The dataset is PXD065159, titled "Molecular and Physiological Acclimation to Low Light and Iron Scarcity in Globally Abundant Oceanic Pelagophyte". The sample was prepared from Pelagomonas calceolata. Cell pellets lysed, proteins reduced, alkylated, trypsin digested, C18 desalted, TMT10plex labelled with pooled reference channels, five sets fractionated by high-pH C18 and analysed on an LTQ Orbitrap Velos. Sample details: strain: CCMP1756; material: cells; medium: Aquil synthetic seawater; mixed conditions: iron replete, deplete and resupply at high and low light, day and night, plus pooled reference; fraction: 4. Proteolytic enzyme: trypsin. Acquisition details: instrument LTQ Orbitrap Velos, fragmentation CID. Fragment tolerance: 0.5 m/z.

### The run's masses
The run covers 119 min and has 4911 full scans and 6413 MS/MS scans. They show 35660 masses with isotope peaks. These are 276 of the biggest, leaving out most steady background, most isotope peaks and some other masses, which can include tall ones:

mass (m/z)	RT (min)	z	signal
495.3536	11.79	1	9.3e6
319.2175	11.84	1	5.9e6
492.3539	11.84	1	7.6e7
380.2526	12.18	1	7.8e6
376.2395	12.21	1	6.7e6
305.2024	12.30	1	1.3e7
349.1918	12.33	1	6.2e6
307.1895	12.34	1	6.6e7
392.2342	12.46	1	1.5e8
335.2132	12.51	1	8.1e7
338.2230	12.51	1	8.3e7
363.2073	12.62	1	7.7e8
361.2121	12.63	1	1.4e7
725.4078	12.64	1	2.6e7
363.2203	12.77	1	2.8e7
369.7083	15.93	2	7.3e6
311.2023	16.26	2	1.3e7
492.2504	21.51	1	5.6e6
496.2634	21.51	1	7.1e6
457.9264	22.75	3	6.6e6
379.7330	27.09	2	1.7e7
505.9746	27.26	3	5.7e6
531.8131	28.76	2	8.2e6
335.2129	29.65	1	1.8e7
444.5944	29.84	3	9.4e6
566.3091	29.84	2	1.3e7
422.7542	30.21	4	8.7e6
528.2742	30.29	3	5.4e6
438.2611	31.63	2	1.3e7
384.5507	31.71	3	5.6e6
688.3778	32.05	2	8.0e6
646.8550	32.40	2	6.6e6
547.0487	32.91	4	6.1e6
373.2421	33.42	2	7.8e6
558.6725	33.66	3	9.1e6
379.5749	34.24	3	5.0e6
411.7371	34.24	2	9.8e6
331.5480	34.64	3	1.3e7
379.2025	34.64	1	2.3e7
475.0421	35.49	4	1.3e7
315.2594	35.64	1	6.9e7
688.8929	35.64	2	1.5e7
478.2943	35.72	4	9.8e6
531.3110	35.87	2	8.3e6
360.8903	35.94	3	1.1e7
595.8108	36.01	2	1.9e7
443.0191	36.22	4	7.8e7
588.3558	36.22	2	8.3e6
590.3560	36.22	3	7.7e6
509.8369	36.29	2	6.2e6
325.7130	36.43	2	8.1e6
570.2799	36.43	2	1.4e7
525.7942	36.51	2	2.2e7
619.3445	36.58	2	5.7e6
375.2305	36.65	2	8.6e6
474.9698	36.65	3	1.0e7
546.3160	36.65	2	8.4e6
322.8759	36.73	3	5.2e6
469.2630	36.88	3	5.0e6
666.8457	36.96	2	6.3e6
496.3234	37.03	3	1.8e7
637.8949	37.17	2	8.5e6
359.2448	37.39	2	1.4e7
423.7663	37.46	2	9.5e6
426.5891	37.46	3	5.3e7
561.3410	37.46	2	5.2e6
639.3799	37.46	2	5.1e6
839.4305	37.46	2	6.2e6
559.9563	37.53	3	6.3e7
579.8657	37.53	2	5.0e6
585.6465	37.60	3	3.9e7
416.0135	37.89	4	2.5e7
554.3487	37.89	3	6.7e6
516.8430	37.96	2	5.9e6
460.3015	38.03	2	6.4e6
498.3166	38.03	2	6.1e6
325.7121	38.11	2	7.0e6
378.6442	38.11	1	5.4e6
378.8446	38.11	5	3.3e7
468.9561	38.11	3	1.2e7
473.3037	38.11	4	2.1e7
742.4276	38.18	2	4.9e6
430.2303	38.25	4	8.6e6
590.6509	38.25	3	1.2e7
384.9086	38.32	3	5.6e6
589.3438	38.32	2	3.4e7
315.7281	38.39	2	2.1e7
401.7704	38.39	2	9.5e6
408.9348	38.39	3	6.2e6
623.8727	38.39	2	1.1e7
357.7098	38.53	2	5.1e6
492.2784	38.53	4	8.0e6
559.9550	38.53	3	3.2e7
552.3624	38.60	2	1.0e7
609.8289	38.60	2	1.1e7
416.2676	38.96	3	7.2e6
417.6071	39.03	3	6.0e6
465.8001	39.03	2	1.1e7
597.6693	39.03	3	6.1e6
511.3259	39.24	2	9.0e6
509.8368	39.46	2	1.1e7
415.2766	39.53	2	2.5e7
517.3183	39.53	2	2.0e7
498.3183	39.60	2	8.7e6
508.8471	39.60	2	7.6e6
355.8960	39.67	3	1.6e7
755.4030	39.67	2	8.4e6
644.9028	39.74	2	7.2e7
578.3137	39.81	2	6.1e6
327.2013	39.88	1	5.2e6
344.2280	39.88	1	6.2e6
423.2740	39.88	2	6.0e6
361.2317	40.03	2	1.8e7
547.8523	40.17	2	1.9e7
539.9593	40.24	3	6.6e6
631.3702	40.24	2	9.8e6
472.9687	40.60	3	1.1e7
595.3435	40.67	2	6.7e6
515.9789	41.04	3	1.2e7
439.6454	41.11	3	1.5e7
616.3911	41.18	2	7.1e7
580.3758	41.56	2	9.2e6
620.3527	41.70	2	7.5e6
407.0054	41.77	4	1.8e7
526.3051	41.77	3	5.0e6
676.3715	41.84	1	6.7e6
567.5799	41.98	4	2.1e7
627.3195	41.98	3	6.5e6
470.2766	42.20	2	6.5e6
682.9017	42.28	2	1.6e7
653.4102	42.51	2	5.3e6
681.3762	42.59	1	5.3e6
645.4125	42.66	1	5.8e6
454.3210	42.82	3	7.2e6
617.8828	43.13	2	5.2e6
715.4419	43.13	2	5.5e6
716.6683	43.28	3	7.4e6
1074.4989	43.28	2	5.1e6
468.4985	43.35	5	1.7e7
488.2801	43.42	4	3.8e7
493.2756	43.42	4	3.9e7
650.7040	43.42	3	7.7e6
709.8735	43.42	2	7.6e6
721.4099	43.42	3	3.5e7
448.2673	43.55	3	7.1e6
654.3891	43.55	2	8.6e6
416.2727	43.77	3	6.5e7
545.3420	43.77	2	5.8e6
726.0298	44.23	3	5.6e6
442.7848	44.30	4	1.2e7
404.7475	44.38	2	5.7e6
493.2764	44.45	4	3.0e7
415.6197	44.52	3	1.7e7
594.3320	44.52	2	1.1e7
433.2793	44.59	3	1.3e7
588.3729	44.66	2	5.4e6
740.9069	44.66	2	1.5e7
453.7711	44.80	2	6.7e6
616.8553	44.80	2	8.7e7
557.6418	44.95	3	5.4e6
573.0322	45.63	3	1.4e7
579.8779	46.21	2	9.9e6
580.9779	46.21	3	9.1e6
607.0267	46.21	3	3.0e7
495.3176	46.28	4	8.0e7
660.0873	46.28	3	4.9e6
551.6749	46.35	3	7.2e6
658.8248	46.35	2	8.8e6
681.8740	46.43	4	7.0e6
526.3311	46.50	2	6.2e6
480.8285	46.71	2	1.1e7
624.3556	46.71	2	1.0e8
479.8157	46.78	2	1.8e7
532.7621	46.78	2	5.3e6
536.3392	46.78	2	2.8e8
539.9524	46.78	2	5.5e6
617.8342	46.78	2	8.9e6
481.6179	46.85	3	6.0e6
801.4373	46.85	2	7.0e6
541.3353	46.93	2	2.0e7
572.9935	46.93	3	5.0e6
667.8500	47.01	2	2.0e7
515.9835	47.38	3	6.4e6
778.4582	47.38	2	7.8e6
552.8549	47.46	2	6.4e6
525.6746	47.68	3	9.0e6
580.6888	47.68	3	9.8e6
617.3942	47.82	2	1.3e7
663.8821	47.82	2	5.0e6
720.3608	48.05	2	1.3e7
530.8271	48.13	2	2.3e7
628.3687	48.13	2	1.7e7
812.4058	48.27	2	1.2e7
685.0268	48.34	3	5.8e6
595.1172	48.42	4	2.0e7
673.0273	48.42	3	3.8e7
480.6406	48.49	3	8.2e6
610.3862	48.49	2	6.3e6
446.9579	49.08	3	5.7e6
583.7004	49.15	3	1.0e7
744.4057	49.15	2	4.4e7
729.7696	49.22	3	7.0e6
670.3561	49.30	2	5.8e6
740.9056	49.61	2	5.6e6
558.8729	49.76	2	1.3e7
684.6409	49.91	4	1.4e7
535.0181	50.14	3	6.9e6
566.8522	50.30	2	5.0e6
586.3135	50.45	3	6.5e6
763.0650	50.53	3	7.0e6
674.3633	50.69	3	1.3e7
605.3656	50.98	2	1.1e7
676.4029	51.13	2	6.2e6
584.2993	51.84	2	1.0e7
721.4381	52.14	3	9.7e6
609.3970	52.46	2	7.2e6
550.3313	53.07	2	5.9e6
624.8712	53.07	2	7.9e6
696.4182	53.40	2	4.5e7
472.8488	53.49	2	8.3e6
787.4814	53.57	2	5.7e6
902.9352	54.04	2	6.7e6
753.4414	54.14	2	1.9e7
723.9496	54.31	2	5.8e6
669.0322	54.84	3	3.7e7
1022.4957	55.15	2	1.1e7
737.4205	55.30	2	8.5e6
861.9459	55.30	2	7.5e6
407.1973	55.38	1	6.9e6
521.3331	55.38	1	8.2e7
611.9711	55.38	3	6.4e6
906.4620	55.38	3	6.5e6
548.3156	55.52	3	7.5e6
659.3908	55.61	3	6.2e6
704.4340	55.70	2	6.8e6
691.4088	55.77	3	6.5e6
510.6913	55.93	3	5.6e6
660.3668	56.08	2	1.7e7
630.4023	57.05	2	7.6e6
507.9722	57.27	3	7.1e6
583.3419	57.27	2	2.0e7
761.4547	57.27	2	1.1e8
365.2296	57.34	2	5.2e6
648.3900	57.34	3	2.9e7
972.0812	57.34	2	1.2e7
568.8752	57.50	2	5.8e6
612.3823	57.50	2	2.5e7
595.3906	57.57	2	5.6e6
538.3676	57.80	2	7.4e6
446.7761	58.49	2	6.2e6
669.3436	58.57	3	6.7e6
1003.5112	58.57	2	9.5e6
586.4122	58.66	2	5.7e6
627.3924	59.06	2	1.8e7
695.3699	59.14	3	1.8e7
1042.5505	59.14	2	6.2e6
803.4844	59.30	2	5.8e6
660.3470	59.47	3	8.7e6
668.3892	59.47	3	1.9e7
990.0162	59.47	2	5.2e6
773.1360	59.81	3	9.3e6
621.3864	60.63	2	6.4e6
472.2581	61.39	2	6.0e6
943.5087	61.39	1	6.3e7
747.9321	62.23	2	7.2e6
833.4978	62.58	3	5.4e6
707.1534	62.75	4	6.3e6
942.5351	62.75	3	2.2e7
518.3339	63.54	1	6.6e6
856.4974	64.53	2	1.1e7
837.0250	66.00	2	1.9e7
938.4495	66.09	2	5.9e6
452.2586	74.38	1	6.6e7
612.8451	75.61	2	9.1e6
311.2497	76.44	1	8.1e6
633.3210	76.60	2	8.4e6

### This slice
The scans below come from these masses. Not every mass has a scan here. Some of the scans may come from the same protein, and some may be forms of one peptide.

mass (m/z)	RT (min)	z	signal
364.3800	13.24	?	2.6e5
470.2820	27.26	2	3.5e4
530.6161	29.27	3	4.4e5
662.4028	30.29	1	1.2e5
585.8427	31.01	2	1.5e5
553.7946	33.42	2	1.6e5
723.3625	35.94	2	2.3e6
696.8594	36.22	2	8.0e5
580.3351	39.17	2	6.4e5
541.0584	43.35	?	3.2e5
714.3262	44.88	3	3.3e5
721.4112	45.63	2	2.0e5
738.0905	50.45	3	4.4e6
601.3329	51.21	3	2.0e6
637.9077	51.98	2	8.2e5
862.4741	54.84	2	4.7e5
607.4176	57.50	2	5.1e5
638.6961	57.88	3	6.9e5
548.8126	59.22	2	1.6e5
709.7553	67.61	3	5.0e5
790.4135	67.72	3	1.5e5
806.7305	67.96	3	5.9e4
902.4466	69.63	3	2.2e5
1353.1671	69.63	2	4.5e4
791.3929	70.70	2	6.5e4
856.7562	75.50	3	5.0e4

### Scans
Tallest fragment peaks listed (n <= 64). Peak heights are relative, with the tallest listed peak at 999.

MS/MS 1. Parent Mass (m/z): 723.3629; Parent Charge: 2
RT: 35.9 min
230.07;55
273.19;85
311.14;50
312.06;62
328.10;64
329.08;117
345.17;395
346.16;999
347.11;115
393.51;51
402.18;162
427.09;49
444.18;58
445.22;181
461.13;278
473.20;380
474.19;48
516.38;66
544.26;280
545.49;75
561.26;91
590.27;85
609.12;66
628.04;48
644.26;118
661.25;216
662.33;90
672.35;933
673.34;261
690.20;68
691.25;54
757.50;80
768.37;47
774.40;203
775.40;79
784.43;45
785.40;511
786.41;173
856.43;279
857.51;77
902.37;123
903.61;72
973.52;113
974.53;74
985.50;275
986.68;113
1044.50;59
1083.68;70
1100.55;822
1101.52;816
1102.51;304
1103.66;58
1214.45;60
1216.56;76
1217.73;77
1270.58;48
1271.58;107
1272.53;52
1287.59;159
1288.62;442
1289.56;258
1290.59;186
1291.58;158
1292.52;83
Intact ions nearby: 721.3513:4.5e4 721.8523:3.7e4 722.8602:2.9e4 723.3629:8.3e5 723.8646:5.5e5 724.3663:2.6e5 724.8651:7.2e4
Ranked matches:
  (tmt)-DGAAQIAEDNGR [99%]
Source protein: RNA helicase (PECAL_5P15810, A0A8J2SZY8)
Peak identities: 328.10 [y3-18]; 329.08 [y3-17]; 345.17 [b1]; 346.16 [y3]; 402.18 [b2]; 444.18 [y4-17]; 445.22 [a3]; 461.13 [y4]; 473.20 [b3]; 474.19 [b3+i]; 516.38 [a4]; 544.26 [b4]; 590.27 [y5]; 644.26 [y6-17 or a5]; 661.25 [y6]; 662.33 [y6+i]; 672.35 [b5]; 673.34 [b5+i]; 768.37 [b6-17]; 774.40 [y7]; 775.40 [y7+i]; 785.40 [b6]; 786.41 [b6+i]; 856.43 [b7]; 857.51 [b7+i]; 902.37 [y8]; 973.52 [y9]; 974.53 [y9+i]; 985.50 [b8]; 986.68 [b8+i]; 1044.50 [y10]; 1100.55 [b9]; 1101.52 [y11]; 1102.51 [y11+i]; 1214.45 [b10]; 1271.58 [b11]; 1272.53 [b11+i]

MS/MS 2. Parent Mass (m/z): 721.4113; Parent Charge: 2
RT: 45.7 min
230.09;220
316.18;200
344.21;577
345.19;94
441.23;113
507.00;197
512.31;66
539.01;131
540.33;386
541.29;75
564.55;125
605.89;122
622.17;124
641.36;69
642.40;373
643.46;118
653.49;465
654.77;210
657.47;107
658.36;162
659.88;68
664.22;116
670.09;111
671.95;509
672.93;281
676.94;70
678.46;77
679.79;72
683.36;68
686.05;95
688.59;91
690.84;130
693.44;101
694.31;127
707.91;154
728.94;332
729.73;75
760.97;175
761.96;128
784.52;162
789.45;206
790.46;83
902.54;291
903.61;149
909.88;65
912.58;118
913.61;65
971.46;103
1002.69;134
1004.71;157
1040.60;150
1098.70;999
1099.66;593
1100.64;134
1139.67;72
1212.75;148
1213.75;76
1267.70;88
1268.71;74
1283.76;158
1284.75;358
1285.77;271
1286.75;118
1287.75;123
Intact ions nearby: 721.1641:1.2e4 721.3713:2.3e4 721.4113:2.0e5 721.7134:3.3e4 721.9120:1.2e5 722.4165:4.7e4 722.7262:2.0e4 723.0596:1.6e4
Ranked matches:
  (tmt)-NPVLMQQVQR [99%]
Source protein: Ubiquitin-like domain-containing protein (PECAL_5P14730, A0A8J2SXW5)
Peak identities: 316.18 [a1]; 344.21 [b1]; 441.23 [b2]; 540.33 [b3]; 541.29 [b3+i]; 641.36 [y5-17]; 653.49 [b4]; 658.36 [y5]; 784.52 [b5]; 789.45 [y6]; 790.46 [y6+i]; 902.54 [y7]; 903.61 [y7+i]; 912.58 [b6]; 913.61 [b6+i]; 1040.60 [b7]; 1098.70 [y9]; 1099.66 [y9+i]; 1139.67 [b8]; 1267.70 [b9]; 1268.71 [b9+i]

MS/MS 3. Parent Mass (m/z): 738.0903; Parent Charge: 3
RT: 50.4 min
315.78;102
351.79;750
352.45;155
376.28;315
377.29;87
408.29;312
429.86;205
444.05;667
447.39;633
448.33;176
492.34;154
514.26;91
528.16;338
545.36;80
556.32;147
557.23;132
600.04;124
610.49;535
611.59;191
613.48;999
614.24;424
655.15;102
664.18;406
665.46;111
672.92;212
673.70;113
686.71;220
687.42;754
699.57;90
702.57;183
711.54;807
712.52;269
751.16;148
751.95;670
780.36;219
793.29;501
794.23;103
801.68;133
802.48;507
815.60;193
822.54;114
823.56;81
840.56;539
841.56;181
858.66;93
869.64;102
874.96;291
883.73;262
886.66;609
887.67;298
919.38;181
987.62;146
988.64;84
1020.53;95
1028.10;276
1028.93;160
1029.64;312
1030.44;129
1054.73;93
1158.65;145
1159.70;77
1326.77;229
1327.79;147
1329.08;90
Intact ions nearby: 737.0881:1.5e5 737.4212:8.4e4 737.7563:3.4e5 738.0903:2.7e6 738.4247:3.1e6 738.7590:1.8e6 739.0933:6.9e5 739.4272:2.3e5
Ranked matches:
  (tmt)-K(tmt)DLAPAGNFETYAK(tmt) [99%]
Source protein: Uncharacterized protein (PCAL00307_LOCUS14643, A0A7S3ZZJ0)
Peak identities: 351.79 [b2^2]; 376.28 [y1]; 377.29 [y1+i]; 408.29 [b3^2]; 444.05 [b4^2]; 447.39 [y2]; 448.33 [y2+i]; 492.34 [b5^2]; 528.16 [b6^2]; 556.32 [b7^2]; 610.49 [y3]; 611.59 [y3+i]; 613.48 [b8^2]; 664.18 [y10^2]; 699.57 [y11^2]; 702.57 [b2]; 711.54 [y4]; 712.52 [y4+i]; 815.60 [b3]; 822.54 [y5-18]; 840.56 [y5]; 841.56 [y5+i]; 858.66 [a4]; 869.64 [b4-17]; 883.73 [b12^2]; 886.66 [b4]; 887.67 [b4+i]; 919.38 [b13^2]; 987.62 [y6]; 988.64 [y6+i]; 1054.73 [b6]; 1158.65 [y8]; 1159.70 [y8+i]; 1326.77 [y10]; 1327.79 [y10+i]

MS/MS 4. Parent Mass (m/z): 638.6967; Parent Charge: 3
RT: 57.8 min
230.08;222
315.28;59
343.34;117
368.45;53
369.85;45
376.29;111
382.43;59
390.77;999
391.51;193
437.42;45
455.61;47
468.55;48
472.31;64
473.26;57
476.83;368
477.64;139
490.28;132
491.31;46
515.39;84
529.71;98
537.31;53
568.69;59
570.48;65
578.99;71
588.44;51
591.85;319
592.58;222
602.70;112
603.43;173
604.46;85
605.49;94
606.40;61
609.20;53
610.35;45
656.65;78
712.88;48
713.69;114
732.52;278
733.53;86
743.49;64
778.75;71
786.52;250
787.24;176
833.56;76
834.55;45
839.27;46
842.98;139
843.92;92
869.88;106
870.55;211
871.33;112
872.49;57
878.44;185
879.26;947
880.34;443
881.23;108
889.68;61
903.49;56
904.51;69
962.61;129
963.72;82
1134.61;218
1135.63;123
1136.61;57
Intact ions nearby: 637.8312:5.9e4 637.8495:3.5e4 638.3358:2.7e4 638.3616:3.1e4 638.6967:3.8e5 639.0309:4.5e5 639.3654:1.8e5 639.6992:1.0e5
Ranked matches:
  (tmt)-LFLETEGDTFK(tmt)R [99%]
Source protein: 3-dehydrosphinganine reductase (PECAL_1P05490, A0A8J2WWI1)
Peak identities: 315.28 [a1]; 343.34 [b1]; 390.77 [y4^2]; 472.31 [b2-18]; 476.83 [y6^2]; 490.28 [b2]; 491.31 [b2+i]; 515.39 [y2-17]; 591.85 [y8^2]; 603.43 [b3]; 604.46 [b3+i]; 656.65 [y9^2]; 712.88 [y10^2]; 732.52 [b4]; 733.53 [b4+i]; 786.52 [y11^2]; 833.56 [b5]; 834.55 [b5+i]; 870.55 [b11^2]; 878.44 [y5-17]; 962.61 [b6]; 963.72 [b6+i]; 1134.61 [b8]; 1135.63 [b8+i]

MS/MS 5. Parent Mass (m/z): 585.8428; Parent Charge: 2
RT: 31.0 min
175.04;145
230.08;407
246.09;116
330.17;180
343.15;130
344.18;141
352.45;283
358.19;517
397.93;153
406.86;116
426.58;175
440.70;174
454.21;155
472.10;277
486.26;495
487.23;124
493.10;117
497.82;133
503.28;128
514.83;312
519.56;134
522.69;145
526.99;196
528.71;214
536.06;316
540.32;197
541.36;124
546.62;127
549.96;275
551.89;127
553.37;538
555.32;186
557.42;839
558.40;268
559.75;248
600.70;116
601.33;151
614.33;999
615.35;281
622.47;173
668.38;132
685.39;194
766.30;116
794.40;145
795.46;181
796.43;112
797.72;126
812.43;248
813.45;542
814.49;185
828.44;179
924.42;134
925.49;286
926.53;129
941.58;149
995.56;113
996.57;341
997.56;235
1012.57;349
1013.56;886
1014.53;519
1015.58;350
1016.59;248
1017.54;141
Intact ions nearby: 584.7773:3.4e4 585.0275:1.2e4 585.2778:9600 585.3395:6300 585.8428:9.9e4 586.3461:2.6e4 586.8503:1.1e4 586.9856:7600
Ranked matches:
  (tmt)-QQQPTLAR [85%]
Source protein: Pre-mRNA-splicing factor Syf1-like N-terminal HAT-repeats domain-containing protein (PECAL_3P28000, A0A8J2SLT4)
Peak identities: 175.04 [y1]; 246.09 [y2]; 330.17 [a1]; 343.15 [y6^2]; 358.19 [b1]; 486.26 [b2]; 487.23 [b2+i]; 540.32 [y5-17]; 557.42 [y5]; 558.40 [y5+i]; 614.33 [b3]; 615.35 [b3+i]; 668.38 [y6-17]; 685.39 [y6]; 794.40 [b5-18]; 795.46 [y7-18 or b5-17]; 812.43 [b5]; 813.45 [y7]; 814.49 [y7+i]; 925.49 [b6]; 926.53 [b6+i]; 996.57 [b7]; 997.56 [b7+i]

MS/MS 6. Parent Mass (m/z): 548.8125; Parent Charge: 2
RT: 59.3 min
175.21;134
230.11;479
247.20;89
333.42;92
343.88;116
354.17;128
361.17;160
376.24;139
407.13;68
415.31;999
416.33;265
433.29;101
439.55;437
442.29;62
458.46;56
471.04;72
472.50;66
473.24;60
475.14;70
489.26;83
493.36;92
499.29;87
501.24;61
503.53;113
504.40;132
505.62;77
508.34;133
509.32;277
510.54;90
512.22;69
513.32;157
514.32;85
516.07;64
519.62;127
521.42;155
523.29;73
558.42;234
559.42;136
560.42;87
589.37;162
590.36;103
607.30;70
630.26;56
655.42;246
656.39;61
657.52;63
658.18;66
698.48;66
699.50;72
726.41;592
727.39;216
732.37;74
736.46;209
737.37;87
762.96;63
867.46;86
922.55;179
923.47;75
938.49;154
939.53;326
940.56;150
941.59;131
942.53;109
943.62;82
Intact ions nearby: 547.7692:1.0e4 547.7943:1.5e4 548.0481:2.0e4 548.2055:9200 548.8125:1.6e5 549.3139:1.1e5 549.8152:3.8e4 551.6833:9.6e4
Ranked matches:
  (tmt)-MFFAPVR [98%]
Source protein: Tudor domain-containing protein (PECAL_1P06320, A0A8J2SET3)
Peak identities: 175.21 [y1]; 361.17 [b1]; 442.29 [y4]; 508.34 [b2]; 589.37 [y5]; 655.42 [b3]; 656.39 [b3+i]; 698.48 [a4]; 726.41 [b4]; 727.39 [b4+i]; 736.46 [y6]; 737.37 [y6+i]; 922.55 [b6]; 923.47 [b6+i]

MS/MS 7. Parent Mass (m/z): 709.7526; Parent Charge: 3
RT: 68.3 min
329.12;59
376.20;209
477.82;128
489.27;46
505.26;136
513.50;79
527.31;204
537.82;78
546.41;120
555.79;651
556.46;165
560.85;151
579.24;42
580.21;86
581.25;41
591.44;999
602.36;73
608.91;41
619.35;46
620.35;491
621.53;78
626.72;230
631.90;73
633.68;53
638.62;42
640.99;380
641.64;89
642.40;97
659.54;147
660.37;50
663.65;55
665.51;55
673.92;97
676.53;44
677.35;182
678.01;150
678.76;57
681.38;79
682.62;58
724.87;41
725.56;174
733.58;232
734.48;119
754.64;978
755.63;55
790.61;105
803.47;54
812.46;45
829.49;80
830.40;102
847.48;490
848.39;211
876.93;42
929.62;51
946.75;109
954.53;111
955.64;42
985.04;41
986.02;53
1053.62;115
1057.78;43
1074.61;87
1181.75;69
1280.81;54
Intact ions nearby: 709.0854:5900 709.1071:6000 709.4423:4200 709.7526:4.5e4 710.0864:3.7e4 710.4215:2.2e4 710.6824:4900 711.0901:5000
Ranked matches:
  (tmt)-VALLVNDVGAVNLDEK(tmt) [99%]
Source protein: CobW C-terminal domain-containing protein (PECAL_3P11960, A0A8J2SFR4)
Peak identities: 329.12 [b1]; 376.20 [y1]; 477.82 [b7^2]; 505.26 [y2]; 513.50 [b3]; 527.31 [b8^2]; 537.82 [y8^2]; 555.79 [b9^2]; 591.44 [b10^2]; 602.36 [y3-18]; 620.35 [y3]; 621.53 [y3+i]; 631.90 [b11-18^2]; 640.99 [b11^2]; 725.56 [b5]; 733.58 [y4]; 734.48 [y4+i]; 754.64 [b13^2]; 829.49 [y5-18]; 830.40 [y5-17]; 847.48 [y5]; 848.39 [y5+i]; 929.62 [y6-17]; 946.75 [y6]; 954.53 [b7]; 955.64 [b7+i]; 1053.62 [b8]; 1074.61 [y8]; 1181.75 [b10]; 1280.81 [b11]

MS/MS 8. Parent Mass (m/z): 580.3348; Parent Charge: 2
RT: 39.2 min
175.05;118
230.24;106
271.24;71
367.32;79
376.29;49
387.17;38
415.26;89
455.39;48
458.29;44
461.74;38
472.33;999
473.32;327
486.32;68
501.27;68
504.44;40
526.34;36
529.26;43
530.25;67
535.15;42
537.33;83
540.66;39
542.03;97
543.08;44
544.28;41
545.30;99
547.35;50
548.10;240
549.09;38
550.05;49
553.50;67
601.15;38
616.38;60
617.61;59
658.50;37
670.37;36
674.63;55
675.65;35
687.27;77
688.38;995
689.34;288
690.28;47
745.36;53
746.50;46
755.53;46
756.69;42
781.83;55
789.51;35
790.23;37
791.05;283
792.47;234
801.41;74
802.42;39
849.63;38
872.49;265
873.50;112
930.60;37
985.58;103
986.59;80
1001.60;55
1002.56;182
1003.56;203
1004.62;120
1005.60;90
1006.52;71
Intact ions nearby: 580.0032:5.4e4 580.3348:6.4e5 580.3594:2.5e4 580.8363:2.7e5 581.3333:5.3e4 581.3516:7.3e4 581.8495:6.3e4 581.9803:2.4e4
Ranked matches:
  (tmt)-GQASDIAIR [99%]
Source protein: ATP-dependent Clp protease proteolytic subunit (PECAL_3P13490, A0A8J2SEL5)
Peak identities: 175.05 [y1]; 271.24 [y2-17]; 387.17 [a2]; 415.26 [b2]; 455.39 [y4-17]; 458.29 [a3]; 472.33 [y4]; 473.32 [y4+i]; 486.32 [b3]; 545.30 [a4]; 670.37 [b5-18]; 688.38 [b5]; 689.34 [b5+i]; 745.36 [y7]; 801.41 [b6]; 802.42 [b6+i]; 872.49 [b7]; 873.50 [y8]; 985.58 [b8]; 986.59 [b8+i]

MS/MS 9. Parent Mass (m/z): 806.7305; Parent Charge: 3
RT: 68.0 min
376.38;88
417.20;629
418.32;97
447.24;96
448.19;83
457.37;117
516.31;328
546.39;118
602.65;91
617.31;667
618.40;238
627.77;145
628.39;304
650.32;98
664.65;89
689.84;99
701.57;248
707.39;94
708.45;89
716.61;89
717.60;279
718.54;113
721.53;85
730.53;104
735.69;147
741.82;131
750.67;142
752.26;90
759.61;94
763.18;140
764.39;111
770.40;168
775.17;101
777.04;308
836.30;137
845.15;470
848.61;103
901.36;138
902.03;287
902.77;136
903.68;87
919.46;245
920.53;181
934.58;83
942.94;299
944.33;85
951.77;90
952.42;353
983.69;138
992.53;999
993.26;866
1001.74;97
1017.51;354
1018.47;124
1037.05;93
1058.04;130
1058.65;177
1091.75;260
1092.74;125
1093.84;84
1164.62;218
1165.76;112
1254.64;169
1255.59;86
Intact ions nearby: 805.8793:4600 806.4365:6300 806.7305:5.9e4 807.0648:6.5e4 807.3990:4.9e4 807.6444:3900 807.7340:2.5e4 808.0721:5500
Ranked matches:
  (tmt)-AGVGNYGAGDYFDDGLTVLER [99%]
Source protein: Uncharacterized protein (PCAL00307_LOCUS14715, A0A7S4E9Z8)
Peak identities: 417.20 [y3]; 418.32 [y3+i]; 457.37 [b3]; 516.31 [y4]; 546.39 [b10^2]; 617.31 [y5]; 618.40 [y5+i]; 627.77 [b11^2]; 628.39 [b5]; 664.65 [y11^2]; 701.57 [b12^2]; 730.53 [y6]; 770.40 [y7-17]; 777.04 [y14-18^2]; 845.15 [b15^2]; 919.46 [b8]; 920.53 [b8+i]; 942.94 [b17-18^2]; 952.42 [b17^2]; 992.53 [b18-18^2]; 1001.74 [b18^2]; 1017.51 [y9]; 1018.47 [y9+i]; 1058.04 [b19^2]; 1164.62 [y10]; 1165.76 [y10+i]; 1254.64 [b11]; 1255.59 [b11+i]

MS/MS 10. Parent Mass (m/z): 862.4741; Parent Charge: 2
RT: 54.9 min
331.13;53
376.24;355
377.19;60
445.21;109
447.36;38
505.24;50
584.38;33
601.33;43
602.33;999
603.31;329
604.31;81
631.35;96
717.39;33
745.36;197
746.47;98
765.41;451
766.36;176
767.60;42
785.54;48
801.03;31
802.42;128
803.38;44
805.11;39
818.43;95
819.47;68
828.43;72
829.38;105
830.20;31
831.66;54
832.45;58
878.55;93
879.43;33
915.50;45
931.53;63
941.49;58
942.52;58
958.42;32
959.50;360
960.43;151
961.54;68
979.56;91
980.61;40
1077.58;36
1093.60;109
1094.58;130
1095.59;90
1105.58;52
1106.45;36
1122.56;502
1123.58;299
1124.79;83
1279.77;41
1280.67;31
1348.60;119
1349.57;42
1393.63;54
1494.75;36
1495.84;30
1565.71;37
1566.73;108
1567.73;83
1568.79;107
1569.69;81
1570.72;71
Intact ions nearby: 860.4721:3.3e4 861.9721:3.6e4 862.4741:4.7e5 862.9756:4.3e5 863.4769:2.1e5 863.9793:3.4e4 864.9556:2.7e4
Ranked matches:
  (tmt)-TNWNTLYPEK(tmt) [99%]
Source protein: Uncharacterized protein (PCAL00307_LOCUS14643, A0A7S3ZZJ0)
Peak identities: 331.13 [b1]; 376.24 [y1]; 377.19 [y1+i]; 445.21 [b2]; 505.24 [y2]; 584.38 [y3-18]; 602.33 [y3]; 631.35 [b3]; 717.39 [a4]; 745.36 [b4]; 746.47 [b4+i]; 765.41 [y4]; 766.36 [y4+i]; 818.43 [a5]; 828.43 [b5-18]; 829.38 [b5-17]; 830.20 [b5-17+i]; 878.55 [y5]; 879.43 [y5+i]; 931.53 [a6]; 941.49 [b6-18]; 942.52 [b6-17]; 959.50 [b6]; 960.43 [b6+i]; 979.56 [y6]; 980.61 [y6+i]; 1093.60 [y7]; 1094.58 [a7]; 1105.58 [b7-17]; 1106.45 [b7-17+i]; 1122.56 [b7]; 1123.58 [b7+i]; 1279.77 [y8]; 1280.67 [y8+i]; 1348.60 [b9]; 1349.57 [b9+i]; 1393.63 [y9]

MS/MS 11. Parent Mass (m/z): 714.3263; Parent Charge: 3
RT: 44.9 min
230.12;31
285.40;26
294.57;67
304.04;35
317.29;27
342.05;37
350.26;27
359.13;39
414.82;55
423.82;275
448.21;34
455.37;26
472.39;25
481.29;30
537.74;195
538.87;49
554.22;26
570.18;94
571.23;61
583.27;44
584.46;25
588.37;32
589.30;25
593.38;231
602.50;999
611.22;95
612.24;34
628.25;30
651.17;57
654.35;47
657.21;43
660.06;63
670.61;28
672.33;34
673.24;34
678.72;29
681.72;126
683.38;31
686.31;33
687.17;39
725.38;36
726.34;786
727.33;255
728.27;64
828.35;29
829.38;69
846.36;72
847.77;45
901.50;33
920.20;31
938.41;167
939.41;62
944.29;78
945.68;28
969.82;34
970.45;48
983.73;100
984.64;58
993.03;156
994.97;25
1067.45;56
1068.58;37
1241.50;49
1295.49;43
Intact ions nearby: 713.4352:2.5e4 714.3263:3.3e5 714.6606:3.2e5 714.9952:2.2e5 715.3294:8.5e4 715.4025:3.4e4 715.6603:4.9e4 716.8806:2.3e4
Ranked matches:
  (tmt)-SMYDPDELDEEQRER [99%]
Source protein: FACT complex subunit (PECAL_5P09550, A0A8J2SZB0)
Peak identities: 317.29 [b1]; 423.82 [y6^2]; 448.21 [b2]; 481.29 [y7^2]; 537.74 [y8^2]; 570.18 [y4-18]; 583.27 [a3]; 588.37 [y4]; 593.38 [y9-18^2 or b3-18]; 602.50 [y9^2]; 611.22 [b3]; 612.24 [b3+i]; 726.34 [b4]; 727.33 [b4+i]; 828.35 [y6-18]; 829.38 [y6-17]; 846.36 [y6]; 938.41 [b6]; 939.41 [b6+i]; 983.73 [b14^2]; 1067.45 [b7]; 1068.58 [b7+i]; 1295.49 [b9]

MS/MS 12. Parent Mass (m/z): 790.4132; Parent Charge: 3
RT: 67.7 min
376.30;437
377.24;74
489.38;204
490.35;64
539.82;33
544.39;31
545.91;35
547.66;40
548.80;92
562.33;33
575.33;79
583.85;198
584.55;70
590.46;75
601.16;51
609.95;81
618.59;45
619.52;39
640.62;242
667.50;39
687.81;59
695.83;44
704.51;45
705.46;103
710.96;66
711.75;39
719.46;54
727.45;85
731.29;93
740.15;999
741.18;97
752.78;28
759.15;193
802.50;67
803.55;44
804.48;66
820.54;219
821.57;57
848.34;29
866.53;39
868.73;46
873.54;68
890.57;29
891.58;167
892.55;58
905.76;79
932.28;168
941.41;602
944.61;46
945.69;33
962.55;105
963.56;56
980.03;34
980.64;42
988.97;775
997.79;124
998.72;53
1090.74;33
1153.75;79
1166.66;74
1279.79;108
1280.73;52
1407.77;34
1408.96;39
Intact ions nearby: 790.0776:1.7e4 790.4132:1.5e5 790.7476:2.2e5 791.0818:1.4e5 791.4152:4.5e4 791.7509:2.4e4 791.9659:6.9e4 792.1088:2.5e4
Ranked matches:
  (tmt)-STEATFNDALQAADDTLK(tmt) [99%]
Source protein: 3-dehydrosphinganine reductase (PECAL_1P05490, A0A8J2WWI1)
Peak identities: 376.30 [y1]; 377.24 [y1+i]; 489.38 [y2]; 490.35 [y2+i]; 545.91 [y8^2]; 583.85 [b9^2]; 590.46 [y3]; 640.62 [b10^2]; 704.51 [b11^2]; 705.46 [y4]; 719.46 [b5]; 740.15 [b12^2]; 802.50 [y5-18]; 820.54 [y5]; 821.57 [y5+i]; 866.53 [b6]; 873.54 [y6-18]; 890.57 [b15^2]; 891.58 [y6]; 892.55 [y6+i]; 932.28 [b16-18^2]; 941.41 [b16^2]; 944.61 [y7-18]; 945.69 [y7-18+i]; 962.55 [y7]; 980.64 [b7]; 988.97 [b17-18^2 or b17-17^2]; 997.79 [b17^2]; 1090.74 [y8]; 1166.66 [b9]; 1279.79 [b10]; 1280.73 [b10+i]; 1407.77 [b11]

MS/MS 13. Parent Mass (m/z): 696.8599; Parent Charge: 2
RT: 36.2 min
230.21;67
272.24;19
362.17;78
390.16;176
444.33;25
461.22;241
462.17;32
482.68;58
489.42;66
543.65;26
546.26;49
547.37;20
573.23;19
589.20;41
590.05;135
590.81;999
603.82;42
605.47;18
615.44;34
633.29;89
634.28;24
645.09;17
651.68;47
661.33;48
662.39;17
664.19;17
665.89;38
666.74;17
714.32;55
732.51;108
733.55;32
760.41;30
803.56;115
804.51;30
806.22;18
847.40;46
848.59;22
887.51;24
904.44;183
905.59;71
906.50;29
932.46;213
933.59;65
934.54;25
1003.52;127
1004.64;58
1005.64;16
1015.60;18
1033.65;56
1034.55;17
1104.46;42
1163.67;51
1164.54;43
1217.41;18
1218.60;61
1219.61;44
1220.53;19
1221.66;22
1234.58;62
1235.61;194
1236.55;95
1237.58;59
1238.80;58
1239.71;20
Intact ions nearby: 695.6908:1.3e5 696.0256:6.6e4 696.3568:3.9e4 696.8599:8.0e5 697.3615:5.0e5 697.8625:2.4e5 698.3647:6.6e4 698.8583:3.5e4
Ranked matches:
  (tmt)-C(cam)VGSVAETANR [99%]
Source protein: FACT complex subunit (PECAL_5P09550, A0A8J2SZB0)
Peak identities: 362.17 [a1]; 390.16 [b1]; 461.22 [y4 or a2]; 546.26 [b3]; 547.37 [b3+i]; 615.44 [b4-18]; 633.29 [b4]; 634.28 [b4+i]; 661.33 [y6]; 662.39 [y6+i]; 714.32 [b5-18]; 732.51 [b5]; 733.55 [b5+i]; 760.41 [y7]; 803.56 [b6]; 804.51 [b6+i]; 847.40 [y8]; 848.59 [y8+i]; 887.51 [y9-17]; 904.44 [y9]; 905.59 [y9+i]; 932.46 [b7]; 933.59 [b7+i]; 1003.52 [y10]; 1004.64 [y10+i]; 1033.65 [b8]; 1034.55 [b8+i]; 1104.46 [b9]; 1218.60 [b10]; 1219.61 [b10+i]

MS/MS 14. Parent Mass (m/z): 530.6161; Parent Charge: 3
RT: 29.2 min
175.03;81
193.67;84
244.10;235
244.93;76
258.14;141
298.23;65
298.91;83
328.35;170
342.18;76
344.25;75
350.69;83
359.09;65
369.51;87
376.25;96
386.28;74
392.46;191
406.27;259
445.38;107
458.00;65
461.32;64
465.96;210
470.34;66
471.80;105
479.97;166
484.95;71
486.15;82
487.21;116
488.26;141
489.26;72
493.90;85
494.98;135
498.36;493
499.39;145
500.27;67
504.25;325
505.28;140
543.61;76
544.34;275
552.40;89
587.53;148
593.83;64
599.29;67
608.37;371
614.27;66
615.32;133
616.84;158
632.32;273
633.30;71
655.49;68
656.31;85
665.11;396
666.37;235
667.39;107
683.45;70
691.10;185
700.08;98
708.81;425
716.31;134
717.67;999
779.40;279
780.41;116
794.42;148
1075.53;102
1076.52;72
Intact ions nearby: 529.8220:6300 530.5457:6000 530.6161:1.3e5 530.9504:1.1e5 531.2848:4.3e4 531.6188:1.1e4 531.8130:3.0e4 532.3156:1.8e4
Ranked matches:
  (tmt)-REPAQFQQNSR [99%]
Source protein: RNA helicase (PECAL_5P15810, A0A8J2SZY8)
Peak identities: 175.03 [y1]; 193.67 [b1^2]; 244.10 [y2-18]; 258.14 [b2^2]; 342.18 [b4^2]; 359.09 [y3-17]; 376.25 [y3]; 386.28 [b1]; 406.27 [b5^2]; 445.38 [y7-18^2]; 479.97 [b6^2]; 486.15 [y4-18]; 487.21 [y4-17 or a2]; 498.36 [b2-17]; 499.39 [b2-17+i]; 504.25 [y4]; 505.28 [y4+i]; 593.83 [y10-18^2]; 614.27 [y5-18]; 632.32 [y5]; 633.30 [y5+i]; 655.49 [a4]; 665.11 [b9^2]; 666.37 [b4-17]; 667.39 [b4-17+i]; 683.45 [b4]; 708.81 [b10^2]; 779.40 [y6]; 780.41 [y6+i]; 1075.53 [y9]; 1076.52 [y9+i]

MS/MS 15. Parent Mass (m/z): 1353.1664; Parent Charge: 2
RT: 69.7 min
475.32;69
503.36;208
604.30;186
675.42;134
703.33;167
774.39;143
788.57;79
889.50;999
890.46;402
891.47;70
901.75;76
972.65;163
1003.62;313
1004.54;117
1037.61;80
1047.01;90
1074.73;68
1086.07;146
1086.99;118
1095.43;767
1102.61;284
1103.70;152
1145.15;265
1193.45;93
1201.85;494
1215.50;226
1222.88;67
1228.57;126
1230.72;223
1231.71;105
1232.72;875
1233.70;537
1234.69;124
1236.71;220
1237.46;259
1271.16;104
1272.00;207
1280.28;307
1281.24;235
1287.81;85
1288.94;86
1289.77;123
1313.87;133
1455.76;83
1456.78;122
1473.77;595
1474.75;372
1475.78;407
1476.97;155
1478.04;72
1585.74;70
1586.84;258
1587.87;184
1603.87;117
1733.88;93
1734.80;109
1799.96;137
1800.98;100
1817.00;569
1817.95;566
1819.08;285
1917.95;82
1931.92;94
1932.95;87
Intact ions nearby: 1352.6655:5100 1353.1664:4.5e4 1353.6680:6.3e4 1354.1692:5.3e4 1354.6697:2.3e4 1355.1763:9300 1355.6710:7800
Ranked matches:
  (tmt)-SGETVADNVQGADMEAIRDVLASQ [99%]
Source protein: Thioredoxin domain-containing protein (PCAL00307_LOCUS7913, A0A7S3ZSG4)
Peak identities: 475.32 [a3]; 503.36 [b3]; 604.30 [b4]; 675.42 [a5]; 703.33 [b5]; 774.39 [b6]; 788.57 [y7]; 889.50 [b7]; 890.46 [b7+i]; 901.75 [y8]; 972.65 [y9]; 1003.62 [b8]; 1004.54 [b8+i]; 1037.61 [b18^2]; 1074.73 [a9]; 1095.43 [b19^2]; 1102.61 [b9]; 1103.70 [b9+i]; 1230.72 [b10]; 1231.71 [b10+i]; 1232.72 [y11]; 1233.70 [y11+i]; 1236.71 [b22^2]; 1280.28 [b23^2]; 1287.81 [b11]; 1455.76 [b13-18]; 1456.78 [b13-17]; 1473.77 [b13]; 1474.75 [b13+i]; 1475.78 [y14]; 1476.97 [y14+i]; 1585.74 [y15-18]; 1586.84 [b14-18 or y15-17]; 1603.87 [y15]; 1733.88 [b15]; 1734.80 [b15+i]; 1799.96 [y17-17]; 1800.98 [y17-17+i]; 1817.00 [y17]; 1817.95 [y17+i]; 1917.95 [b17]; 1931.92 [y18]; 1932.95 [y18+i]

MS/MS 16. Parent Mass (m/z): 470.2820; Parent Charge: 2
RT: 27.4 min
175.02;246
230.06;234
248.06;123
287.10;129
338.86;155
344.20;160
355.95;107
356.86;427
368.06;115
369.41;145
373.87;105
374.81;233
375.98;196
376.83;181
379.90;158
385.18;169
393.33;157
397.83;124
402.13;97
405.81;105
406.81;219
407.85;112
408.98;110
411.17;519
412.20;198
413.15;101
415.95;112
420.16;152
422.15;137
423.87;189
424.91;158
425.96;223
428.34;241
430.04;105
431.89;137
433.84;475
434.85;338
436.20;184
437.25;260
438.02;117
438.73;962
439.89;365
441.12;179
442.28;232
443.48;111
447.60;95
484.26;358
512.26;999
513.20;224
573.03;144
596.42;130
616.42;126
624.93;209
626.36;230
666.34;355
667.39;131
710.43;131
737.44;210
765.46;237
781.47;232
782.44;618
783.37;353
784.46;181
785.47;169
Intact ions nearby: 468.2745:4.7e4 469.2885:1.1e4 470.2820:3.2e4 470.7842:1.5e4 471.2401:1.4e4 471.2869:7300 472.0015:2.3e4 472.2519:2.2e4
Ranked matches:
  (tmt)-GGPAPGVR [65%]
Source protein: Uncharacterized protein (PECAL_3P26040, A0A8J2WZP6), if the peptide is right
Peak identities: 175.02 [y1]; 287.10 [b1]; 344.20 [b2]; 428.34 [y4]; 512.26 [b4]; 513.20 [b4+i]; 596.42 [y6]; 666.34 [b6]; 667.39 [b6+i]; 765.46 [b7]

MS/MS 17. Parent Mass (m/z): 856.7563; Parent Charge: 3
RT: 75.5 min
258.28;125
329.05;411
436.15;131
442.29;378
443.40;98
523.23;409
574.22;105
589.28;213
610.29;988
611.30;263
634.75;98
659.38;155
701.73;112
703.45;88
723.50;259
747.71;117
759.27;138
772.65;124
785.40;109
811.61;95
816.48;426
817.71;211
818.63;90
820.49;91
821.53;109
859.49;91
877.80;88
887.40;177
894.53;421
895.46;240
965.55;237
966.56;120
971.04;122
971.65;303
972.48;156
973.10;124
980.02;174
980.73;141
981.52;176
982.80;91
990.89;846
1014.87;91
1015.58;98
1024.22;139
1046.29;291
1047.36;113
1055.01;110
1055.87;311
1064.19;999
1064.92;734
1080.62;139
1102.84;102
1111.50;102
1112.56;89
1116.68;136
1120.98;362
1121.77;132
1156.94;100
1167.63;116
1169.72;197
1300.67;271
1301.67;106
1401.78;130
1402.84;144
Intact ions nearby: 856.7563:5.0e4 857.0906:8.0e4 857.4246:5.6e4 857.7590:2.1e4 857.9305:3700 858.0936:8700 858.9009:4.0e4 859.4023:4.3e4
Ranked matches:
  (ac)-SGAALFNLAQTALTSDAGNISSSSSR [99%]
Source protein: Uncharacterized protein (PECAL_3P08480, A0A8J2SPE0)
Peak identities: 258.28 [b3]; 329.05 [b4]; 436.15 [y4]; 442.29 [b5]; 443.40 [b5+i]; 523.23 [y5]; 589.28 [b6]; 610.29 [y6]; 611.30 [y6+i]; 634.75 [y13^2]; 701.73 [b14^2]; 703.45 [b7]; 723.50 [y7]; 816.48 [b8]; 820.49 [y8-17]; 859.49 [a9]; 887.40 [b9]; 894.53 [y9]; 895.46 [y9+i]; 965.55 [y10]; 966.56 [y10+i]; 971.04 [b20-18^2]; 980.02 [b20^2]; 990.89 [y20^2]; 1015.58 [b10]; 1064.19 [y21^2]; 1080.62 [y11]; 1116.68 [b11]; 1120.98 [y22^2]; 1167.63 [y12]; 1300.67 [b13]; 1301.67 [b13+i]; 1401.78 [b14]

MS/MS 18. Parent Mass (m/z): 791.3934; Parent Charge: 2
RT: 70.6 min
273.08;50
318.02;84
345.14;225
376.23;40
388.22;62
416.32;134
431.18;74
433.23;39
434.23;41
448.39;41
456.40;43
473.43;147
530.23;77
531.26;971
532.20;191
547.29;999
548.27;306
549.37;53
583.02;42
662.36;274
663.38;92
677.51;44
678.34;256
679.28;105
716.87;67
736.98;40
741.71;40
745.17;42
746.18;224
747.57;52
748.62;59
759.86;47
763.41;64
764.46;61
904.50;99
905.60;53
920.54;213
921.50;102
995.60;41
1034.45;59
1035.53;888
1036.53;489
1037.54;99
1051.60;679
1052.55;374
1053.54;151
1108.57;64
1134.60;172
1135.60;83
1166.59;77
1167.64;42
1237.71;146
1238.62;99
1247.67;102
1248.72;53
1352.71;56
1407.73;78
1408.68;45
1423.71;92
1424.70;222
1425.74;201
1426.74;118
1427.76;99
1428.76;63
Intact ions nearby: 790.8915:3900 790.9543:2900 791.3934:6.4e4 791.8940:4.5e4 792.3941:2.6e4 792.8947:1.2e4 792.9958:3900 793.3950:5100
Ranked matches:
  (tmt)-DADFLEDVLC(cam)R [99%]
Source protein: RNA helicase (PECAL_5P15810, A0A8J2SZY8)
Peak identities: 345.14 [b1]; 388.22 [a2]; 416.32 [b2]; 431.18 [y3-17]; 448.39 [y3]; 530.23 [y4-17]; 531.26 [b3]; 532.20 [b3+i]; 547.29 [y4]; 548.27 [y4+i]; 662.36 [y5]; 663.38 [y5+i]; 678.34 [b4]; 679.28 [b4+i]; 763.41 [a5]; 904.50 [y7]; 905.60 [y7+i]; 920.54 [b6]; 921.50 [b6+i]; 1034.45 [y8-17]; 1035.53 [b7]; 1036.53 [b7+i]; 1051.60 [y8]; 1052.55 [y8+i]; 1134.60 [b8]; 1135.60 [b8+i]; 1166.59 [y9]; 1167.64 [y9+i]; 1237.71 [y10]; 1238.62 [y10+i]; 1247.67 [b9]; 1248.72 [b9+i]; 1407.73 [b10]; 1408.68 [b10+i]

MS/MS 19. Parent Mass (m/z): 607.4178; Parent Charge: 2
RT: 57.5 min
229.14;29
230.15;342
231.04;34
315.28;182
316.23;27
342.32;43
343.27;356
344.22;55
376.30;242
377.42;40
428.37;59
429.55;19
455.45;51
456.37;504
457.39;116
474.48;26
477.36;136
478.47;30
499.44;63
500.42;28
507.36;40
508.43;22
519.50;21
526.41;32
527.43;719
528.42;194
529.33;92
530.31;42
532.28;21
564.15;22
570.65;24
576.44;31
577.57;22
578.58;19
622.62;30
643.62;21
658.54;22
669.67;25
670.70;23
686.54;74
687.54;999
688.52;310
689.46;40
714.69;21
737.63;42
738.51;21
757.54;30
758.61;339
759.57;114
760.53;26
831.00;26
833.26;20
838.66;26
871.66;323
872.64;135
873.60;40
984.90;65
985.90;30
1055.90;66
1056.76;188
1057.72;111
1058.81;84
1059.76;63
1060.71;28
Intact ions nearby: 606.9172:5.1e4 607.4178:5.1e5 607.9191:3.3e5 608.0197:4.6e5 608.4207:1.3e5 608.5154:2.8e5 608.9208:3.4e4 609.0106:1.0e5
Ranked matches:
  (tmt)-ILAPLTK(tmt) [70%]
Source protein: Tudor domain-containing protein (PECAL_1P06320, A0A8J2SET3), if the peptide is right
Peak identities: 315.28 [a1]; 343.27 [b1]; 376.30 [y1]; 377.42 [y1+i]; 428.37 [a2]; 456.37 [b2]; 457.39 [b2+i]; 477.36 [y2]; 478.47 [y2+i]; 499.44 [a3]; 527.43 [b3]; 528.42 [b3+i]; 687.54 [y4]; 688.52 [y4+i]; 737.63 [b5]; 738.51 [b5+i]; 758.61 [y5]; 759.57 [y5+i]; 838.66 [b6]; 871.66 [y6]; 872.64 [y6+i]

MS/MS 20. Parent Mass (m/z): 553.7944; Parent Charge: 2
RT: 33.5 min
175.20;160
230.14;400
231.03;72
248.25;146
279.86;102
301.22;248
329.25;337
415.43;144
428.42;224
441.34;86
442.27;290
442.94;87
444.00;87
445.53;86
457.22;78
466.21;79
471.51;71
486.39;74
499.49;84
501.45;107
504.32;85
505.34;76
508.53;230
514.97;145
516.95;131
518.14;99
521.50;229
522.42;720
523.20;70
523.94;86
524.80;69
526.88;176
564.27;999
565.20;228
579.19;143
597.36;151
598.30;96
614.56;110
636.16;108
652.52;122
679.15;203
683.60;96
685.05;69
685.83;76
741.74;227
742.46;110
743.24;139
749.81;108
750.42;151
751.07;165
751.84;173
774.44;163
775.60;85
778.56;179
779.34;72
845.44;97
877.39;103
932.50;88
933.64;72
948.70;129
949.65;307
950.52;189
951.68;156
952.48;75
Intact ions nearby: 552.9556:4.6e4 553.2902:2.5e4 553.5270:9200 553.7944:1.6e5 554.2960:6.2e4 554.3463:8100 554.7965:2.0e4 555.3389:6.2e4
Ranked matches:
  (tmt)-VVDAC(cam)ASR [95%]
Source protein: Uncharacterized protein (PECAL_6P03310, A0A8J2X396)
Peak identities: 175.20 [y1]; 301.22 [a1]; 329.25 [b1]; 428.42 [b2]; 564.27 [y5]; 565.20 [y5+i]; 774.44 [b5]; 775.60 [b5+i]; 845.44 [b6]; 932.50 [b7]

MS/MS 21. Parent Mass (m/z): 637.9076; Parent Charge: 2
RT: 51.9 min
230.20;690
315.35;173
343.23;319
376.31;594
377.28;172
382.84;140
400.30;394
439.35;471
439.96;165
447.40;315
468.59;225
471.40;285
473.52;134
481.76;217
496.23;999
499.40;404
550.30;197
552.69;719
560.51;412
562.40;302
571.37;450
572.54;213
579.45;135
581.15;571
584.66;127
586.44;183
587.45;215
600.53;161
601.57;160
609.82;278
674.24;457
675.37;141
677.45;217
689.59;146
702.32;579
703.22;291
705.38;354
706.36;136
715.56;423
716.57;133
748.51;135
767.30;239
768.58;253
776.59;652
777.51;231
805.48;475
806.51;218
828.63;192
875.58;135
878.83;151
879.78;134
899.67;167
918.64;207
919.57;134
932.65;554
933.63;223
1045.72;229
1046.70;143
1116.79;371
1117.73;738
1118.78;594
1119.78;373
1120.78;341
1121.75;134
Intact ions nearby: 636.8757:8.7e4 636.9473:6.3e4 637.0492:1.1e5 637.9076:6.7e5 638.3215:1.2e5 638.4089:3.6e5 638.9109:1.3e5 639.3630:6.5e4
Ranked matches:
  (tmt)-LGVSELAK(tmt) [99%]
Source protein: AK/ATPase (PCAL00307_LOCUS20439, A0A7S4A6D3)
Peak identities: 315.35 [a1]; 343.23 [b1]; 376.31 [y1]; 377.28 [y1+i]; 400.30 [b2]; 447.40 [y2]; 471.40 [a3]; 499.40 [b3]; 560.51 [y3]; 586.44 [b4]; 689.59 [y4]; 715.56 [b5]; 716.57 [b5+i]; 776.59 [y5]; 777.51 [y5+i]; 828.63 [b6]; 875.58 [y6]; 899.67 [b7]; 932.65 [y7]; 933.63 [y7+i]

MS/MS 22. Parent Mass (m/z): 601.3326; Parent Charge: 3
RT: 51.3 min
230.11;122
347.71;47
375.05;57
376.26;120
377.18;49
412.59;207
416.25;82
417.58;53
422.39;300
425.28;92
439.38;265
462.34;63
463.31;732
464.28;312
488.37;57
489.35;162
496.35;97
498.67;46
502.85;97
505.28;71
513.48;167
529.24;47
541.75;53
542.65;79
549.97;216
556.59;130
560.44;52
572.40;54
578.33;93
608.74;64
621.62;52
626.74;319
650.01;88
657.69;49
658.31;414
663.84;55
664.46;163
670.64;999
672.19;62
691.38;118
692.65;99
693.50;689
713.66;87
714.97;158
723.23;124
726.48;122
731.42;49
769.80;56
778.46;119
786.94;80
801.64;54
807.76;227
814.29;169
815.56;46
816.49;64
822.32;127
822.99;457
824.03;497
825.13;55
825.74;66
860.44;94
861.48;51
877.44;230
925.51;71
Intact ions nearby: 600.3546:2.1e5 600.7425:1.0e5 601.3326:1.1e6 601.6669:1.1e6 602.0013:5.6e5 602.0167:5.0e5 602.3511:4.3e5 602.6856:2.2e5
Ranked matches:
  (tmt)-FTRNEFSLDSK(tmt) [99%]
Source protein: Ras-related protein Rab-11A (PECAL_4P22700, A0A8J2SUF2)
Peak identities: 376.26 [y1]; 439.38 [b5^2]; 463.31 [y2]; 464.28 [y2+i]; 556.59 [b7^2]; 578.33 [y3]; 670.64 [b9^2]; 691.38 [y4]; 713.66 [y10^2 or b10^2]; 731.42 [b4-17]; 778.46 [y5]; 877.44 [b5]; 925.51 [y6]

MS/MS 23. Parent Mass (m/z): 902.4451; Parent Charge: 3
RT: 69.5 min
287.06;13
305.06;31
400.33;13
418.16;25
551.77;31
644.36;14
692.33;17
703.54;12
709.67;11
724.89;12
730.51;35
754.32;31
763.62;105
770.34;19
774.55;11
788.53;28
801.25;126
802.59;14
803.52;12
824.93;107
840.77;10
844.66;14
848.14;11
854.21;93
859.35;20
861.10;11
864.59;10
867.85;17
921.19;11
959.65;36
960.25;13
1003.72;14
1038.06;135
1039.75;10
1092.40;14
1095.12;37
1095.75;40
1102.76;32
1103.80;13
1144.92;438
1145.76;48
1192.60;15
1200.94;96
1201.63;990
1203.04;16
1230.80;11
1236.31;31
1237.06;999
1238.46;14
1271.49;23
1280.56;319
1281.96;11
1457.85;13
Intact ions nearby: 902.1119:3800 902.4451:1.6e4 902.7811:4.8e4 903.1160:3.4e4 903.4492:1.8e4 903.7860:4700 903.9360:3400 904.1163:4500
Same neutral mass as scan 15, in a different charge state and at about the same time. Recurring here: scan 15's b9, b19^2, b22^2, b23^2 and y7.
Ranked matches:
  (tmt)-SGETVADNVQGADMEAIRDVLASQ [98%]
Source protein: Thioredoxin domain-containing protein (PCAL00307_LOCUS7913, A0A7S3ZSG4)
Peak identities: 305.06 [y3]; 418.16 [y4]; 788.53 [y7]; 959.65 [b17^2]; 1095.12 [b19^2]; 1102.76 [b9]; 1103.80 [b9+i]; 1144.92 [b20^2]; 1200.94 [b21^2]; 1237.06 [b22^2]; 1280.56 [b23^2]

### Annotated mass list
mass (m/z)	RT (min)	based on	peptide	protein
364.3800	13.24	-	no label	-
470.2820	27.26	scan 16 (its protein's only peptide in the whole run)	(tmt)-GGPAPGVR (uncertain)	Uncharacterized protein (A0A8J2WZP6), if the peptide is right (rests on one peptide)
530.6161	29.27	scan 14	(tmt)-REPAQFQQNSR	RNA helicase (A0A8J2SZY8)
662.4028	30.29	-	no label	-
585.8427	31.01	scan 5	(tmt)-QQQPTLAR	Pre-mRNA-splicing factor Syf1-like N-terminal HAT-repeats domain-containing protein (A0A8J2SLT4)
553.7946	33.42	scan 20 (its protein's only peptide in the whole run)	(tmt)-VVDAC(cam)ASR	Uncharacterized protein (A0A8J2X396) (rests on one peptide)
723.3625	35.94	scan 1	(tmt)-DGAAQIAEDNGR	RNA helicase (A0A8J2SZY8)
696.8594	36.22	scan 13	(tmt)-C(cam)VGSVAETANR	FACT complex subunit (A0A8J2SZB0)
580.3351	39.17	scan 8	(tmt)-GQASDIAIR	ATP-dependent Clp protease proteolytic subunit (A0A8J2SEL5)
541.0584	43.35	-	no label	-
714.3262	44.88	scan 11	(tmt)-SMYDPDELDEEQRER	FACT complex subunit (A0A8J2SZB0)
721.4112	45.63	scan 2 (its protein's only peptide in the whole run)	(tmt)-NPVLMQQVQR	Ubiquitin-like domain-containing protein (A0A8J2SXW5) (rests on one peptide)
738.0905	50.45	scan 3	(tmt)-K(tmt)DLAPAGNFETYAK(tmt)	Uncharacterized protein (A0A7S3ZZJ0)
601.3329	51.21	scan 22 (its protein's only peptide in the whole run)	(tmt)-FTRNEFSLDSK(tmt)	Ras-related protein Rab-11A (A0A8J2SUF2) (rests on one peptide)
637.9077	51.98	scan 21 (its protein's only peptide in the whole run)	(tmt)-LGVSELAK(tmt)	AK/ATPase (A0A7S4A6D3) (rests on one peptide)
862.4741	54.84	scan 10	(tmt)-TNWNTLYPEK(tmt)	Uncharacterized protein (A0A7S3ZZJ0)
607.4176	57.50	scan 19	(tmt)-ILAPLTK(tmt) (uncertain)	Tudor domain-containing protein (A0A8J2SET3), if the peptide is right
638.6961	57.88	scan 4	(tmt)-LFLETEGDTFK(tmt)R	3-dehydrosphinganine reductase (A0A8J2WWI1)
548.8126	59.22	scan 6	(tmt)-MFFAPVR	Tudor domain-containing protein (A0A8J2SET3)
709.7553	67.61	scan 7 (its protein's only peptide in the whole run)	(tmt)-VALLVNDVGAVNLDEK(tmt)	CobW C-terminal domain-containing protein (A0A8J2SFR4) (rests on one peptide)
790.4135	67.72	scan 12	(tmt)-STEATFNDALQAADDTLK(tmt)	3-dehydrosphinganine reductase (A0A8J2WWI1)
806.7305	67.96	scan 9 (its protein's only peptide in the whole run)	(tmt)-AGVGNYGAGDYFDDGLTVLER	Uncharacterized protein (A0A7S4E9Z8) (rests on one peptide)
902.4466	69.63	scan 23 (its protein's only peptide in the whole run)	(tmt)-SGETVADNVQGADMEAIRDVLASQ	Thioredoxin domain-containing protein (A0A7S3ZSG4) (rests on one peptide)
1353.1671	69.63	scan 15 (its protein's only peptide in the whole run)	(tmt)-SGETVADNVQGADMEAIRDVLASQ	Thioredoxin domain-containing protein (A0A7S3ZSG4) (rests on one peptide)
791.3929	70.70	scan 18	(tmt)-DADFLEDVLC(cam)R	RNA helicase (A0A8J2SZY8)
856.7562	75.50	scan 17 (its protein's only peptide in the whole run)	(ac)-SGAALFNLAQTALTSDAGNISSSSSR	Uncharacterized protein (A0A8J2SPE0) (rests on one peptide)

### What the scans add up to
- Scans 1, 14 and 18: 3 peptides of RNA helicase (PECAL_5P15810, A0A8J2SZY8). These scans cover residues 76-86, 253-264 and 459-469 of its 641 residues.
- Scans 3 and 10: 2 peptides of Uncharacterized protein (PCAL00307_LOCUS14643, A0A7S3ZZJ0). These scans cover residues 97-106 and 119-132 of its 167 residues.
- Scans 4 and 12: 2 peptides of 3-dehydrosphinganine reductase (PECAL_1P05490, A0A8J2WWI1). These scans cover residues 197-208 and 404-421 of its 501 residues.
- Scans 11 and 13: 2 peptides of FACT complex subunit (PECAL_5P09550, A0A8J2SZB0). These scans cover residues 315-325 and 762-776 of its 1027 residues.